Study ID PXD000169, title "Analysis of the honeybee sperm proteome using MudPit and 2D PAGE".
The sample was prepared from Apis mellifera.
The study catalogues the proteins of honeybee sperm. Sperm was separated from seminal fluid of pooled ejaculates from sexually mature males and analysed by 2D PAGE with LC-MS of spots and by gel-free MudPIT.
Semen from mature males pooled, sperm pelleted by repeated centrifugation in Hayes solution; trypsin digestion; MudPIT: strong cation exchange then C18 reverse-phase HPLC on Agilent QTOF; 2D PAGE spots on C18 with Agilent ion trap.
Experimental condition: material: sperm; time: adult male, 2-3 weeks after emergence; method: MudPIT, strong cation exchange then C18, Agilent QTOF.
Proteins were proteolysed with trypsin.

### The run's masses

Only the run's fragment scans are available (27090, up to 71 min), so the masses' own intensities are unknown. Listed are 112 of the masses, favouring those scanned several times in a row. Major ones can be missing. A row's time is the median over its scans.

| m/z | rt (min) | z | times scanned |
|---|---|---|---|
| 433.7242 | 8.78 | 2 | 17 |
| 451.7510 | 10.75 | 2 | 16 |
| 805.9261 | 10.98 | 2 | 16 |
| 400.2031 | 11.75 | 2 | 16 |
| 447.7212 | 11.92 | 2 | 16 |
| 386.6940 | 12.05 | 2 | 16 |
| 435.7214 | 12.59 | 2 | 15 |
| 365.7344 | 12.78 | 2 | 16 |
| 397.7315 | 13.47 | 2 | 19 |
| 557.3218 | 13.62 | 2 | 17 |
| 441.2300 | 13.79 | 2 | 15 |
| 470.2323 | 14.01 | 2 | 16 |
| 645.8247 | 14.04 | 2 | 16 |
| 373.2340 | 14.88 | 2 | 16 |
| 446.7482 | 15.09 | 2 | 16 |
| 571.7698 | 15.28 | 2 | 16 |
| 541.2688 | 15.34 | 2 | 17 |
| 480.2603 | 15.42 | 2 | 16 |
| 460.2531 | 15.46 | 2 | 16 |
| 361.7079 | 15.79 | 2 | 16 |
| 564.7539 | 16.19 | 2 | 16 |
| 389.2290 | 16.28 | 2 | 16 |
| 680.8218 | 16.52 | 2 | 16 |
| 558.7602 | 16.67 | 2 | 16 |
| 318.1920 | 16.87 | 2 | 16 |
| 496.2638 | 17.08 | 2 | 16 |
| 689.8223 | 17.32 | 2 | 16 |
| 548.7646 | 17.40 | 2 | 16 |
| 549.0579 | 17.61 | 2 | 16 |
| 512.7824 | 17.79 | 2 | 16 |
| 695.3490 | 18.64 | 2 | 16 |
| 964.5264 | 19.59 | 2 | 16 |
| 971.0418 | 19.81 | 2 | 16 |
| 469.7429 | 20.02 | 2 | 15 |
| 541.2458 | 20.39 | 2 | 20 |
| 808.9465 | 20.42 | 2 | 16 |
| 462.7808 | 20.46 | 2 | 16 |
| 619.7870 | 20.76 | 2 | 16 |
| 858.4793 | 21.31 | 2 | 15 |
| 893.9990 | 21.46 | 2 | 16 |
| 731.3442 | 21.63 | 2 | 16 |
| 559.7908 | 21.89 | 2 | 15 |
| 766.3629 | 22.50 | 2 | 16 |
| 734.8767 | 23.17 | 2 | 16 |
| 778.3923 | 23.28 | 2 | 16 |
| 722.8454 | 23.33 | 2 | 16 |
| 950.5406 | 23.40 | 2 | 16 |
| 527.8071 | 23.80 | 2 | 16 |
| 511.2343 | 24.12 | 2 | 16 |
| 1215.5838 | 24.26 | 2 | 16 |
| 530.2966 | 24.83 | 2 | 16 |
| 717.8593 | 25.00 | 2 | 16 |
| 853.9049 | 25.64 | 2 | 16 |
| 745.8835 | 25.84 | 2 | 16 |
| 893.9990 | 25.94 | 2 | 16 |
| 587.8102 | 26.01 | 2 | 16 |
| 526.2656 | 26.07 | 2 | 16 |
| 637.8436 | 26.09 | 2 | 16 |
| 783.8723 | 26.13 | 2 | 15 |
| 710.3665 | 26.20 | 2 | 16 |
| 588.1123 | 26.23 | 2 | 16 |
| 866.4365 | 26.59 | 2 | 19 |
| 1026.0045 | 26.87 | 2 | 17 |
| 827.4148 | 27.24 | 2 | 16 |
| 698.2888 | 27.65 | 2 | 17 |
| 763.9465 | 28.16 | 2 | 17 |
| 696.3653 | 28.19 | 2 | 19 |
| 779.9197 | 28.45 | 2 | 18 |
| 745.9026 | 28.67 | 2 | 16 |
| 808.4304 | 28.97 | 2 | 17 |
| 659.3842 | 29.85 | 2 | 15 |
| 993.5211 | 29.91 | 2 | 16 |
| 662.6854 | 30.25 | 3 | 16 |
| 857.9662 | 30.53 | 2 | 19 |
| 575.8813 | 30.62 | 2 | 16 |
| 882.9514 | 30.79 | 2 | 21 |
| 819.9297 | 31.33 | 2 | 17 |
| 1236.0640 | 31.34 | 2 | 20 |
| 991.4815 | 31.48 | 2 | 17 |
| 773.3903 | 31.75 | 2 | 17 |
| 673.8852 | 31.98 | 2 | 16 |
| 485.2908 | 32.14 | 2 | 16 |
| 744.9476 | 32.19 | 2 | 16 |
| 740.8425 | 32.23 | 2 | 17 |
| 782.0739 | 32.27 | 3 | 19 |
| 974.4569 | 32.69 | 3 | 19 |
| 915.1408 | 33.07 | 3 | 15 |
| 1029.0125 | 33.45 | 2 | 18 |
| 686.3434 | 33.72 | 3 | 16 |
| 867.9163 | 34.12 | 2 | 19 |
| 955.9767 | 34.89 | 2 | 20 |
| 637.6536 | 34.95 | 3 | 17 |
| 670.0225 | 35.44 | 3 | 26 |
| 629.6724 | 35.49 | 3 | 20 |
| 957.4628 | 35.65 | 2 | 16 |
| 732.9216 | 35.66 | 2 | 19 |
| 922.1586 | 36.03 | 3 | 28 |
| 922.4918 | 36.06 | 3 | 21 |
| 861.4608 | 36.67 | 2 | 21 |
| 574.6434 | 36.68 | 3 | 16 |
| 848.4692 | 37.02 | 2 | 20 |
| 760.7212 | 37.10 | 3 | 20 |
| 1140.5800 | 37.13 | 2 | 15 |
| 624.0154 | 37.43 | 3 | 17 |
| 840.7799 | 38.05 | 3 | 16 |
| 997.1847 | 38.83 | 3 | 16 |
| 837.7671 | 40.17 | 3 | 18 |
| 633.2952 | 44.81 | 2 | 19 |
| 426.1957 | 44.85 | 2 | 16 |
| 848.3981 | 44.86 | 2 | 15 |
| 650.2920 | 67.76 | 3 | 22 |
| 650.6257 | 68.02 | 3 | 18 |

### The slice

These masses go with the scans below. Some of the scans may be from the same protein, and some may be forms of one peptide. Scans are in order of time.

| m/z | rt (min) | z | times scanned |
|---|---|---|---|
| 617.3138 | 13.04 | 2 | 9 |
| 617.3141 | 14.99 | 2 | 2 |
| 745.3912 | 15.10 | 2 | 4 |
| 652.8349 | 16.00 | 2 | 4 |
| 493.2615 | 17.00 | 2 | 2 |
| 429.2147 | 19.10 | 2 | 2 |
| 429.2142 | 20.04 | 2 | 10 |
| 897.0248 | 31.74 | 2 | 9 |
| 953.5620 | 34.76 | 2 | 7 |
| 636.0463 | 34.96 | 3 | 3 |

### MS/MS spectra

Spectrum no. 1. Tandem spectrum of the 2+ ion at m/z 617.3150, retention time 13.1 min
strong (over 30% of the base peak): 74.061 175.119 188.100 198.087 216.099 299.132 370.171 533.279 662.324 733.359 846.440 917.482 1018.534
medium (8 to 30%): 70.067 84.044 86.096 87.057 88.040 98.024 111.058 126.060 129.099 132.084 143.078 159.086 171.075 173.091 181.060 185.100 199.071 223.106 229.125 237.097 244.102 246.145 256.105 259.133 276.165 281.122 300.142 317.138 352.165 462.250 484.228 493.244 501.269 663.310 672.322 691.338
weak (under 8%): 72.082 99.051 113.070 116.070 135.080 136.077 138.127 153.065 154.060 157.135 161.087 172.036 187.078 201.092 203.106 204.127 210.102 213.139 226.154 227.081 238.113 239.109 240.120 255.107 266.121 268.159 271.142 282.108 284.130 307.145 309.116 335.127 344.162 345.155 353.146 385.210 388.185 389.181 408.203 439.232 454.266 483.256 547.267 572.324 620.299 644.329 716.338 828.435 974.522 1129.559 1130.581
Sequences that fit:
1. NTTAIAEAWTR (prob. 99%)
Source protein: Tubulin alpha chain (LOC724291, A0A7M7MT55)
Interpreted peaks:
175.119 y(1) +R
276.165 y(2) +T
462.250 y(3) +W
533.279 y(4) +A
662.324 y(5) +E
733.359 y(6) +A
846.440 y(7) +I
917.482 y(8) +A
1018.534 y(9) +T
216.099 b(2) +NT
317.138 b(3) +T
388.185 b(4) +A
501.269 b(5) +I
572.324 b(6) +A
259.133 y(2)-NH3
644.329 y(5)-H2O
716.338 y(6)-NH3
828.435 y(7)-H2O
198.087 b(2)-H2O
199.071 b(2)-NH3
299.132 b(3)-H2O
370.171 b(4)-H2O
483.256 b(5)-H2O
484.228 b(5)-NH3
87.057 a(1)
188.100 a(2)
173.091 int(TA)
203.106 int(TT)
385.210 int(AIAE)
74.061 Imm-T
84.044 Imm-E-H2O
86.096 Imm-L/I

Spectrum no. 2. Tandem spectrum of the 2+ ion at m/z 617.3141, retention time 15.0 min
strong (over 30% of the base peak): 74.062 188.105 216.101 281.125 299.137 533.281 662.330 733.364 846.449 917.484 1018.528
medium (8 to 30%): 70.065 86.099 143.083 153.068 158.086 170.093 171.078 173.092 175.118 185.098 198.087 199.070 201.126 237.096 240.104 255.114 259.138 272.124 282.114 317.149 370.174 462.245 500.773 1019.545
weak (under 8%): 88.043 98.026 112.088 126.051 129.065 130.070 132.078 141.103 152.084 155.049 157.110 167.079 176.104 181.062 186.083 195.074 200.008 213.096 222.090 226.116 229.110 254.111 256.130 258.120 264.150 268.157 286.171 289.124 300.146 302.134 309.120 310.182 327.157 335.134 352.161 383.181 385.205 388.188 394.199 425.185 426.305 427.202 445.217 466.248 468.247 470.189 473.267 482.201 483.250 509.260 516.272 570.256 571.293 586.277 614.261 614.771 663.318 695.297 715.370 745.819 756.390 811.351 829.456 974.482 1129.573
Same precursor as scan 1, but 2 min later. Shared peaks include scan 1's y(1), y(3), y(4), y(5), y(6), y(7), y(8) and y(9).
Sequences that fit:
1. NTTAIAEAWTR (prob. 99%)
Source protein: Tubulin alpha chain (LOC724291, A0A7M7MT55)
Interpreted peaks:
175.118 y(1) +R
462.245 y(3) +WT
533.281 y(4) +A
662.330 y(5) +E
733.364 y(6) +A
846.449 y(7) +I
917.484 y(8) +A
1018.528 y(9) +T
216.101 b(2) +NT
317.149 b(3) +T
388.188 b(4) +A
157.110 y(1)-H2O
158.086 y(1)-NH3
259.138 y(2)-NH3
445.217 y(3)-NH3
516.272 y(4)-NH3
715.370 y(6)-H2O
500.773 y(9)-H2O++
198.087 b(2)-H2O
199.070 b(2)-NH3
299.137 b(3)-H2O
370.174 b(4)-H2O
483.250 b(5)-H2O
188.105 a(2)
173.092 int(TA)
254.111 int(AEA-H2O)
258.120 int(AW)
272.124 int(AEA)
385.205 int(AIAE)
74.062 Imm-T
86.099 Imm-L/I
112.088 Imm-R-NH3
300.146 b(3)-H2O isotope
1019.545 y(9) isotope

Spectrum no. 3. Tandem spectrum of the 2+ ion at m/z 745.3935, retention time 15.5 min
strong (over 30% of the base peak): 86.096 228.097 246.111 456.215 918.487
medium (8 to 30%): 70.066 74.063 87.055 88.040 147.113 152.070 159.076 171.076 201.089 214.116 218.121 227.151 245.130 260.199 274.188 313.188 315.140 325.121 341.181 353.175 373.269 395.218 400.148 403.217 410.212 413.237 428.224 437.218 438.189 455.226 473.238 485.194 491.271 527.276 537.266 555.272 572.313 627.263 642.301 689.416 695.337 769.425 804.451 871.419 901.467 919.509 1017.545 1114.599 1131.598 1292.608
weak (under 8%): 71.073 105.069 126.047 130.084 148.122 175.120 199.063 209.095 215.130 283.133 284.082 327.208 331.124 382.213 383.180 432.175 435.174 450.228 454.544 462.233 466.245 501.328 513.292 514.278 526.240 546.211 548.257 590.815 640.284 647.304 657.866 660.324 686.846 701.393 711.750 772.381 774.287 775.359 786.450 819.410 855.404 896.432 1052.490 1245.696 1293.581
Sequences that fit:
1. TGSLNVNDTSQLIK (prob. 99%)
Source protein: Pyruvate kinase (LOC413112, A0A7M7MGF2)
Interpreted peaks:
147.113 y(1) +K
260.199 y(2) +I
373.269 y(3) +L
501.328 y(4) +Q
689.416 y(6) +TS
804.451 y(7) +D
918.487 y(8) +N
1017.545 y(9) +V
1131.598 y(10) +N
159.076 b(2) +TG
246.111 b(3) +S
473.238 b(5) +LN
572.313 b(6) +V
130.084 y(1)-NH3
786.450 y(7)-H2O
901.467 y(8)-NH3
1114.599 y(10)-NH3
657.866 y(12)-NH3++
228.097 b(3)-H2O
341.181 b(4)-H2O
455.226 b(5)-H2O
456.215 b(5)-NH3
555.272 b(6)-NH3
74.063 a(1)
218.121 a(3)
214.116 int(NV)
331.124 int(NDT)
432.175 int(DTSQ)
86.096 Imm-L/I
87.055 Imm-N
88.040 Imm-D

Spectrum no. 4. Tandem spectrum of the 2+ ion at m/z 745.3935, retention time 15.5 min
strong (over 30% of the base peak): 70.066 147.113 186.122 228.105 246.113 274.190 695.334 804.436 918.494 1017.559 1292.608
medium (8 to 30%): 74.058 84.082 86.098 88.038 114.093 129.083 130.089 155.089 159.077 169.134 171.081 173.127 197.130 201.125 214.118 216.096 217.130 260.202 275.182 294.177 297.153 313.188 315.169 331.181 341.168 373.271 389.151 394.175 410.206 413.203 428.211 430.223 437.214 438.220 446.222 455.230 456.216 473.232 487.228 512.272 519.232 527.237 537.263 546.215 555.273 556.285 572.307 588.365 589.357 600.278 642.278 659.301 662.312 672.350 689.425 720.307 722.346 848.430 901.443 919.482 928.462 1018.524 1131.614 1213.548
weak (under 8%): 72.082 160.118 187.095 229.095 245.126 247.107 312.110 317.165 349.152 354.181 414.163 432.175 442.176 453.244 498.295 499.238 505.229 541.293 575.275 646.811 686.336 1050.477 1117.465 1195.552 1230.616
The same precursor as scan 3 and at about the same time. Shared peaks include that scan's y(1), y(2), y(3), y(6), y(7), y(8), y(9) and y(10).
Sequences that fit:
1. TGSLNVNDTSQLIK (prob. 99%)
Source protein: Pyruvate kinase (LOC413112, A0A7M7MGF2)
Interpreted peaks:
147.113 y(1) +K
260.202 y(2) +I
373.271 y(3) +L
588.365 y(5) +SQ
689.425 y(6) +T
804.436 y(7) +D
918.494 y(8) +N
1017.559 y(9) +V
1131.614 y(10) +N
159.077 b(2) +TG
246.113 b(3) +S
473.232 b(5) +LN
572.307 b(6) +V
686.336 b(7) +N
1230.616 b(12)
130.089 y(1)-NH3
901.443 y(8)-NH3
228.105 b(3)-H2O
455.230 b(5)-H2O
456.216 b(5)-NH3
555.273 b(6)-NH3
1213.548 b(12)-NH3
74.058 a(1)
173.127 int(SL-CO)
186.122 int(NV-CO)
201.125 int(SL)
214.118 int(NV)
216.096 int(SQ)
297.153 int(SLN-H2O)
315.169 int(SLN)
432.175 int(DTSQ)
72.082 Imm-V
84.082 Imm-K-NH3
86.098 Imm-L/I
88.038 Imm-D
556.285 b(6)-NH3 isotope
919.482 y(8) isotope

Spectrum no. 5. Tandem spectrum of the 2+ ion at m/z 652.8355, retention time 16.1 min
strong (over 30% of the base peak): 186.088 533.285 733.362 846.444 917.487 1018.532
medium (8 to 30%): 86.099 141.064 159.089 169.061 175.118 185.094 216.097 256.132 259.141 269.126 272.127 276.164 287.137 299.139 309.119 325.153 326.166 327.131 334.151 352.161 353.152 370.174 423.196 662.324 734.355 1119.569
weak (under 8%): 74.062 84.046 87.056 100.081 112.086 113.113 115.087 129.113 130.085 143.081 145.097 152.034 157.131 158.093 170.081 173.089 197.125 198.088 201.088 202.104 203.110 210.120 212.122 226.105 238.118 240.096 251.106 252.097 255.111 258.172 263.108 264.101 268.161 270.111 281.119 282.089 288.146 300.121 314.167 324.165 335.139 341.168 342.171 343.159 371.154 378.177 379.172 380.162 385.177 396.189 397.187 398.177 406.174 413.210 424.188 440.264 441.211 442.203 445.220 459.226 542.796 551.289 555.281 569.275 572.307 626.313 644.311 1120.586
Against scan 1, the neutral mass is about 71.04 Da heavier. Recurring here: scan 1's y(1), y(2), y(4), y(5), y(6), y(7), y(8) and y(9). Moved by the same mass: scan 1's b(2) to 287.137 (b(3) here), b(4) to 459.226 (b(5) here), b(5) to 572.307 (b(6) here).
Sequences that fit:
1. ANTTAIAEAWTR (prob. 99%)
Source protein: Tubulin alpha chain (LOC724291, A0A7M7MT55)
Interpreted peaks:
175.118 y(1) +R
276.164 y(2) +T
533.285 y(4) +AW
662.324 y(5) +E
733.362 y(6) +A
846.444 y(7) +I
917.487 y(8) +A
1018.532 y(9) +T
1119.569 y(10) +T
186.088 b(2) +AN
287.137 b(3) +T
459.226 b(5) +TA
572.307 b(6) +I
445.220 y(3)-NH3
551.289 y(10)-H2O++
169.061 b(2)-NH3
269.126 b(3)-H2O
270.111 b(3)-NH3
370.174 b(4)-H2O
371.154 b(4)-NH3
441.211 b(5)-H2O
442.203 b(5)-NH3
555.281 b(6)-NH3
626.313 b(7)-NH3
158.093 a(2)
259.141 a(3)
644.311 precursor-NH3++
145.097 int(TA-CO)
173.089 int(TA)
198.088 int(NT-H2O)
201.088 int(AE)
216.097 int(NT)
272.127 int(AEA)
314.167 int(IAE)
74.062 Imm-T
84.046 Imm-E-H2O
86.099 Imm-L/I
87.056 Imm-N
112.086 Imm-R-NH3
129.113 Imm-R
159.089 Imm-W
734.355 y(6) isotope
1120.586 y(10) isotope

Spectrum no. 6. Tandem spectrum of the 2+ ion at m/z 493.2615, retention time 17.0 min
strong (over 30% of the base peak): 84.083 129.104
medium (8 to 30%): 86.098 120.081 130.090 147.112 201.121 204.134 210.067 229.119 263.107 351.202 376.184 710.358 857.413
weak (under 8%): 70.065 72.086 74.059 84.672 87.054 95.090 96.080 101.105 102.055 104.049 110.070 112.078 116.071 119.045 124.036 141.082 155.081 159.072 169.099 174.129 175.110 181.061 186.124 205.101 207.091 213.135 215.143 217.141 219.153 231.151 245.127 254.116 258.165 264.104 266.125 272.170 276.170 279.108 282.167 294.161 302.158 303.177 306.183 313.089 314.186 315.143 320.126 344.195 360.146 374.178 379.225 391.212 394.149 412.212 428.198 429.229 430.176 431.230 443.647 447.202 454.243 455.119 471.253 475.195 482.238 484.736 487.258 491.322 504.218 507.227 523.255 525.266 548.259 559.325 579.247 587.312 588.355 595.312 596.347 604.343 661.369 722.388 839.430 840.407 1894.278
Sequences that fit:
1. KFDLMFGK (prob. 95%)
Source protein: Tubulin alpha chain (LOC724291, A0A7M7MT55)
Interpreted peaks:
147.112 y(1) +K
204.134 y(2) +G
351.202 y(3) +F
482.238 y(4) +M
595.312 y(5) +L
710.358 y(6) +D
857.413 y(7) +F
429.229 y(7)++
276.170 b(2) +KF
391.212 b(3) +D
839.430 b(7)
129.104 y(1)-H2O
130.090 y(1)-NH3
186.124 y(2)-H2O
840.407 y(7)-NH3
258.165 b(2)-H2O
374.178 b(3)-NH3
487.258 b(4)-NH3
101.105 a(1)
484.736 precursor-NH3++
376.184 int(FDL)
507.227 int(FDLM)
84.083 Imm-K-NH3
86.098 Imm-L/I
120.081 Imm-F

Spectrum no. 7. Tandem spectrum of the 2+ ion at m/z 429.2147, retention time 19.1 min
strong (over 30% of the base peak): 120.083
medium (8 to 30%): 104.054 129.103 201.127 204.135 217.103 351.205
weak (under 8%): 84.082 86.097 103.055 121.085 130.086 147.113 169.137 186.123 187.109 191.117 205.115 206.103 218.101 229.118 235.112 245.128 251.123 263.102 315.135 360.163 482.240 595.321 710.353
Compared with scan 6, the neutral mass is about 128.09 Da lighter. Recurring here: that scan's y(1), y(2), y(3), y(4), y(5) and y(6).
Sequences that fit:
1. FDLMFGK (prob. 99%)
Source protein: Tubulin alpha chain (LOC724291, A0A7M7MT55)
Interpreted peaks:
147.113 y(1) +K
204.135 y(2) +G
351.205 y(3) +F
482.240 y(4) +M
595.321 y(5) +L
710.353 y(6) +D
263.102 b(2) +FD
129.103 y(1)-H2O
130.086 y(1)-NH3
186.123 y(2)-H2O
187.109 y(2)-NH3
235.112 a(2)
201.127 int(DL-CO)
229.118 int(DL)
245.128 int(LM)
360.163 int(DLM)
84.082 Imm-K-NH3
86.097 Imm-L/I
104.054 Imm-M
120.083 Imm-F
121.085 Imm-F isotope

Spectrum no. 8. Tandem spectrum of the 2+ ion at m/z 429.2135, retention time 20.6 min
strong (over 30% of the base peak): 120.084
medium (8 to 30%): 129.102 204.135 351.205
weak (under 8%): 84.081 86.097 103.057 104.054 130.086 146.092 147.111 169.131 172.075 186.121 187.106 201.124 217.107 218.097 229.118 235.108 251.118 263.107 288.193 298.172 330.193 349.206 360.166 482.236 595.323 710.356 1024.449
Same precursor as scan 7. Recurring here: that scan's b(2), y(1), y(2), y(3), y(4), y(5) and y(6).
Sequences that fit:
1. FDLMFGK (prob. 99%)
Source protein: Tubulin alpha chain (LOC724291, A0A7M7MT55)
Interpreted peaks:
147.111 y(1) +K
204.135 y(2) +G
351.205 y(3) +F
482.236 y(4) +M
595.323 y(5) +L
298.172 y(5)++
710.356 y(6) +D
263.107 b(2) +FD
129.102 y(1)-H2O
130.086 y(1)-NH3
186.121 y(2)-H2O
187.106 y(2)-NH3
120.084 a(1)
235.108 a(2)
201.124 int(DL-CO)
229.118 int(DL)
360.166 int(DLM)
84.081 Imm-K-NH3
86.097 Imm-L/I
104.054 Imm-M

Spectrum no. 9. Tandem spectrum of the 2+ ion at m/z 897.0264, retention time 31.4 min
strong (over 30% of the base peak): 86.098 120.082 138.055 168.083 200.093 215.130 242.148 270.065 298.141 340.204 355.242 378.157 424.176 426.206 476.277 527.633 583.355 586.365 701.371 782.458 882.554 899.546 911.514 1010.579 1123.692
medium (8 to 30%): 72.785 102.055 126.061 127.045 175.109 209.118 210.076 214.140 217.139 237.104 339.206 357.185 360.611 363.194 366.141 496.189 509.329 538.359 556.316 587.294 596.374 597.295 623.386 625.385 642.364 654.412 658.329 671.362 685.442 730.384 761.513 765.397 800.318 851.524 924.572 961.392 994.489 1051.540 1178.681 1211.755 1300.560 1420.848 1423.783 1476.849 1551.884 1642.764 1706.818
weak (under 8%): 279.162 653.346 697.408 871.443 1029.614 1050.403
Sequences that fit:
1. IQLLDSLVPLPQISEK (prob. 99%)
Source protein: Pyruvate kinase (LOC413112, A0A7M7MGF2)
Interpreted peaks:
363.194 y(3) +SEK
476.277 y(4) +I
701.371 y(6) +PQ
911.514 y(8) +PL
1010.579 y(9) +V
1123.692 y(10) +L
1551.884 y(14)
242.148 b(2) +IQ
355.242 b(3) +L
583.355 b(5) +LD
882.554 b(8) +SLV
587.294 y(5)-NH3
1420.848 y(13)-H2O
653.346 b(6)-NH3
339.206 int(LPQ)
86.098 Imm-L/I
102.055 Imm-E

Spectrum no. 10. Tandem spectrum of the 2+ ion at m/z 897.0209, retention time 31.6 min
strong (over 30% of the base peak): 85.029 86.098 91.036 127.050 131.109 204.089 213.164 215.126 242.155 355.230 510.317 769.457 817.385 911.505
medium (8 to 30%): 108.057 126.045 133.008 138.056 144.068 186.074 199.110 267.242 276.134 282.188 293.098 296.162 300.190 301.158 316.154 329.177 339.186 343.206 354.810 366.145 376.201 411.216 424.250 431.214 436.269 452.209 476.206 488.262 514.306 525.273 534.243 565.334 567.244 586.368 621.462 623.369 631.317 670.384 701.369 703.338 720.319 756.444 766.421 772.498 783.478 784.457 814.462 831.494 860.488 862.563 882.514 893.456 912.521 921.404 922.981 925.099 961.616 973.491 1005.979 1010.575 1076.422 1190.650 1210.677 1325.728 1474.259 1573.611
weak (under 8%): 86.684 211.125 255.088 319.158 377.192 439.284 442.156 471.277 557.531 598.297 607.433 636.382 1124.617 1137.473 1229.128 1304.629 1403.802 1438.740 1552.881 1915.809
The same precursor as scan 9 and at about the same time. The peaks in common include that scan's b(2), y(6), y(8) and y(9).
Sequences that fit:
1. IQLLDSLVPLPQISEK (prob. 99%)
Source protein: Pyruvate kinase (LOC413112, A0A7M7MGF2)
Interpreted peaks:
701.369 y(6)
814.462 y(7) +L
911.505 y(8) +P
1010.575 y(9) +V
1210.677 y(11) +SL
1325.728 y(12) +D
242.155 b(2) +IQ
355.230 b(3) +L
670.384 b(6) +LDS
783.478 b(7) +L
882.514 b(8) +V
831.494 y(15)-H2O++
565.334 b(5)-H2O
766.421 b(7)-NH3
300.190 int(SLV)
329.177 int(QIS)
86.098 Imm-L/I
912.521 y(8) isotope

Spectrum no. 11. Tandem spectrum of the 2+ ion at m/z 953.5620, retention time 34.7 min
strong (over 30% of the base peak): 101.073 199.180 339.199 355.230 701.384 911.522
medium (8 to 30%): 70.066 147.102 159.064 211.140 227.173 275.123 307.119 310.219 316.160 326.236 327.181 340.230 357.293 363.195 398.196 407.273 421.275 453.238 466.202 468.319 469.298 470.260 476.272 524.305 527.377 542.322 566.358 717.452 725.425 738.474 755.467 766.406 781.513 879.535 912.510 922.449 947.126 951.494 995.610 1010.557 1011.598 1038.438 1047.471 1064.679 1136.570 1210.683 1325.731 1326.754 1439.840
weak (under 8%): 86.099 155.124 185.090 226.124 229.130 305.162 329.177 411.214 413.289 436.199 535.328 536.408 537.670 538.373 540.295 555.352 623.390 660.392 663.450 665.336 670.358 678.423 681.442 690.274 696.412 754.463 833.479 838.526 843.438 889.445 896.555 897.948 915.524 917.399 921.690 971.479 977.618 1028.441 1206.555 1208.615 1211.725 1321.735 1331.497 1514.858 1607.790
Against scan 9, the neutral mass is about 113.07 Da heavier. Recurring here: that scan's y(3), y(4), y(6), y(8) and y(9). Moved by the same mass: that scan's b(3) to 468.319 (b(4) here), b(5) to 696.412 (b(6) here), b(8) to 995.610 (b(9) here).
Sequences that fit:
1. LIQLLDSLVPLPQISEK (prob. 99%)
Source protein: Pyruvate kinase (LOC413112, A0A7M7MGF2)
Interpreted peaks:
363.195 y(3) +SEK
476.272 y(4) +I
701.384 y(6) +PQ
911.522 y(8) +PL
1010.557 y(9) +V
1210.683 y(11) +SL
1325.731 y(12) +D
227.173 b(2) +LI
355.230 b(3) +Q
468.319 b(4) +L
696.412 b(6) +LD
896.555 b(8) +SL
995.610 b(9) +V
678.423 b(6)-H2O
766.406 b(7)-NH3
879.535 b(8)-NH3
977.618 b(9)-H2O
199.180 a(2)
329.177 int(QIS)
339.199 int(LPQ)
470.260 int(QLLD)
70.066 Imm-P
86.099 Imm-L/I
101.073 Imm-Q
912.510 y(8) isotope
1326.754 y(12) isotope

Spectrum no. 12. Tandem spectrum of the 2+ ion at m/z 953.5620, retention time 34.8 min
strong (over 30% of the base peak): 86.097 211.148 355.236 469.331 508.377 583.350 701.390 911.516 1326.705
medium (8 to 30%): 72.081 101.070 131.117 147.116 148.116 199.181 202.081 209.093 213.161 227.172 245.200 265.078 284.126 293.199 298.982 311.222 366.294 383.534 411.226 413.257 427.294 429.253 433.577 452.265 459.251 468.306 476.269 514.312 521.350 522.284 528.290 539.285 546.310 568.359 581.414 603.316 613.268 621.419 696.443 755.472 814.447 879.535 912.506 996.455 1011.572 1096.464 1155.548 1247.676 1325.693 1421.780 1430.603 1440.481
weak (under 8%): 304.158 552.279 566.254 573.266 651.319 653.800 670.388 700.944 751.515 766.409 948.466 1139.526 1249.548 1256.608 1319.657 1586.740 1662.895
The same precursor as scan 11 and at about the same time. Recurring here: scan 11's b(2), b(3), y(4), y(6) and y(8).
Sequences that fit:
1. LIQLLDSLVPLPQISEK (prob. 99%)
Source protein: Pyruvate kinase (LOC413112, A0A7M7MGF2)
Interpreted peaks:
147.116 y(1) +K
476.269 y(4) +ISE
701.390 y(6) +PQ
814.447 y(7) +L
911.516 y(8) +P
1325.693 y(12)
227.172 b(2) +LI
355.236 b(3) +Q
468.306 b(4) +L
581.414 b(5) +L
696.443 b(6) +D
459.251 y(4)-NH3
1421.780 y(13)-NH3
1662.895 y(15)-NH3
766.409 b(7)-NH3
879.535 b(8)-NH3
199.181 a(2)
72.081 Imm-V
86.097 Imm-L/I
101.070 Imm-Q
912.506 y(8) isotope

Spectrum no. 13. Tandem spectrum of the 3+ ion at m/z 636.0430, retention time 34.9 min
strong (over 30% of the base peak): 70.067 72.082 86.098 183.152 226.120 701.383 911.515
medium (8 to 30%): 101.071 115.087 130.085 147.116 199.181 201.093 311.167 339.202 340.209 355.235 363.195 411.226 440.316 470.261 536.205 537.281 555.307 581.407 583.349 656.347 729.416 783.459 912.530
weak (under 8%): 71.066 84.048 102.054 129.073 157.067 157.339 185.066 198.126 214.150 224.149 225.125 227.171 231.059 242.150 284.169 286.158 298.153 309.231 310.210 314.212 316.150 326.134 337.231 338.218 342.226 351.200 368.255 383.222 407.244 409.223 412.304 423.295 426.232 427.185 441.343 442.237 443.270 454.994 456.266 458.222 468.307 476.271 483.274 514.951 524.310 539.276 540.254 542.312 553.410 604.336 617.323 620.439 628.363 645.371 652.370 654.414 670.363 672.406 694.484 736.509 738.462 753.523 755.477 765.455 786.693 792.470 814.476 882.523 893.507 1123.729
The same neutral mass as scan 11, in a different charge state and at about the same time. The peaks in common include that scan's b(2), b(3), b(4), y(3), y(4), y(6) and y(8).
Sequences that fit:
1. LIQLLDSLVPLPQISEK (prob. 99%)
Source protein: Pyruvate kinase (LOC413112, A0A7M7MGF2)
Interpreted peaks:
147.116 y(1) +K
363.195 y(3) +SE
476.271 y(4) +I
604.336 y(5) +Q
701.383 y(6) +P
351.200 y(6)++
814.476 y(7) +L
911.515 y(8) +P
456.266 y(8)++
227.171 b(2) +LI
355.235 b(3) +Q
468.307 b(4) +L
581.407 b(5) +L
783.459 b(7) +DS
130.085 y(1)-NH3
893.507 y(8)-H2O
337.231 b(3)-H2O
338.218 b(3)-NH3
765.455 b(7)-H2O
199.181 a(2)
553.410 a(5)
755.477 a(7)
198.126 int(PQ-CO)
226.120 int(PQ)
242.150 int(IQ)
310.210 int(LVP)
316.150 int(LDS)
339.202 int(LPQ)
423.295 int(LVPL)
426.232 int(PQIS)
458.222 int(QISE)
470.261 int(QLLD)
70.067 Imm-P
72.082 Imm-V
86.098 Imm-L/I
101.071 Imm-Q
102.054 Imm-E
912.530 y(8) isotope

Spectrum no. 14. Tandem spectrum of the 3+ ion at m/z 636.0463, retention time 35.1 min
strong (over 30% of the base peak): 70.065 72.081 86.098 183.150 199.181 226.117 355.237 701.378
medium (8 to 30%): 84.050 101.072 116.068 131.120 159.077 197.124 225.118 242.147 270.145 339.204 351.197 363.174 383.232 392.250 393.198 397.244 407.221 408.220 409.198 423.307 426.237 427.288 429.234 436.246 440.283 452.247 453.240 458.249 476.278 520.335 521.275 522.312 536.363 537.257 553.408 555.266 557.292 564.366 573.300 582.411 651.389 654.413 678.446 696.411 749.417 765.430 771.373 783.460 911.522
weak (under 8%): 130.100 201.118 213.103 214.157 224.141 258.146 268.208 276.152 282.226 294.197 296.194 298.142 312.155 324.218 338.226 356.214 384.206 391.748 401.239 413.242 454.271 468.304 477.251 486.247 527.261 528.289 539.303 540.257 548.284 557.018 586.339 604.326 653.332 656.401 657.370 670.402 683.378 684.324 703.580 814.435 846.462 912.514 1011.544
The same neutral mass as scan 11, in a different charge state and at about the same time. The peaks in common include scan 11's b(3), b(6), y(4), y(6) and y(8).
Sequences that fit:
1. LIQLLDSLVPLPQISEK (prob. 98%)
Source protein: Pyruvate kinase (LOC413112, A0A7M7MGF2)
Interpreted peaks:
276.152 y(2) +EK
363.174 y(3) +S
476.278 y(4) +I
604.326 y(5) +Q
701.378 y(6) +P
351.197 y(6)++
814.435 y(7) +L
911.522 y(8) +P
355.237 b(3) +LIQ
468.304 b(4) +L
696.411 b(6) +LD
783.460 b(7) +S
258.146 y(2)-H2O
458.249 y(4)-H2O
586.339 y(5)-H2O
683.378 y(6)-H2O
564.366 b(5)-NH3
765.430 b(7)-H2O
199.181 a(2)
197.124 int(VP)
201.118 int(SL)
214.157 int(IQ-CO)
226.117 int(PQ)
242.147 int(IQ)
339.204 int(LPQ)
397.244 int(SLVP)
426.237 int(PQIS)
429.234 int(LLDS)
436.246 int(PLPQ)
555.266 int(PQISE)
70.065 Imm-P
72.081 Imm-V
86.098 Imm-L/I
101.072 Imm-Q
912.514 y(8) isotope

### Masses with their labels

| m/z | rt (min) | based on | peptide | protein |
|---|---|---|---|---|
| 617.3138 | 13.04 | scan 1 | NTTAIAEAWTR | Tubulin alpha chain (A0A7M7MT55) |
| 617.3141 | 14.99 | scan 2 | NTTAIAEAWTR | Tubulin alpha chain (A0A7M7MT55) |
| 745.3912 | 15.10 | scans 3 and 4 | TGSLNVNDTSQLIK | Pyruvate kinase (A0A7M7MGF2) |
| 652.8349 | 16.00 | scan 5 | ANTTAIAEAWTR | Tubulin alpha chain (A0A7M7MT55) |
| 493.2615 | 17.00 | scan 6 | KFDLMFGK | Tubulin alpha chain (A0A7M7MT55) |
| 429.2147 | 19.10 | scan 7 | FDLMFGK | Tubulin alpha chain (A0A7M7MT55) |
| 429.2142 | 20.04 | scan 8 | FDLMFGK | Tubulin alpha chain (A0A7M7MT55) |
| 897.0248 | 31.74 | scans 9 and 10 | IQLLDSLVPLPQISEK | Pyruvate kinase (A0A7M7MGF2) |
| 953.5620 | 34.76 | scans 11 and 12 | LIQLLDSLVPLPQISEK | Pyruvate kinase (A0A7M7MGF2) |
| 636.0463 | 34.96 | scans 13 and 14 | LIQLLDSLVPLPQISEK | Pyruvate kinase (A0A7M7MGF2) |

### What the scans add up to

- Scans 1, 2, 5, 6, 7 and 8: 4 peptides of Tubulin alpha chain (LOC724291, A0A7M7MT55). These scans cover residues 362-373 and 377-384 of its 432 residues.
- Scans 3, 4, 9, 10, 11, 12, 13 and 14: 3 peptides of Pyruvate kinase (LOC413112, A0A7M7MGF2). These scans cover residues 205-221 and 357-370 of its 540 residues.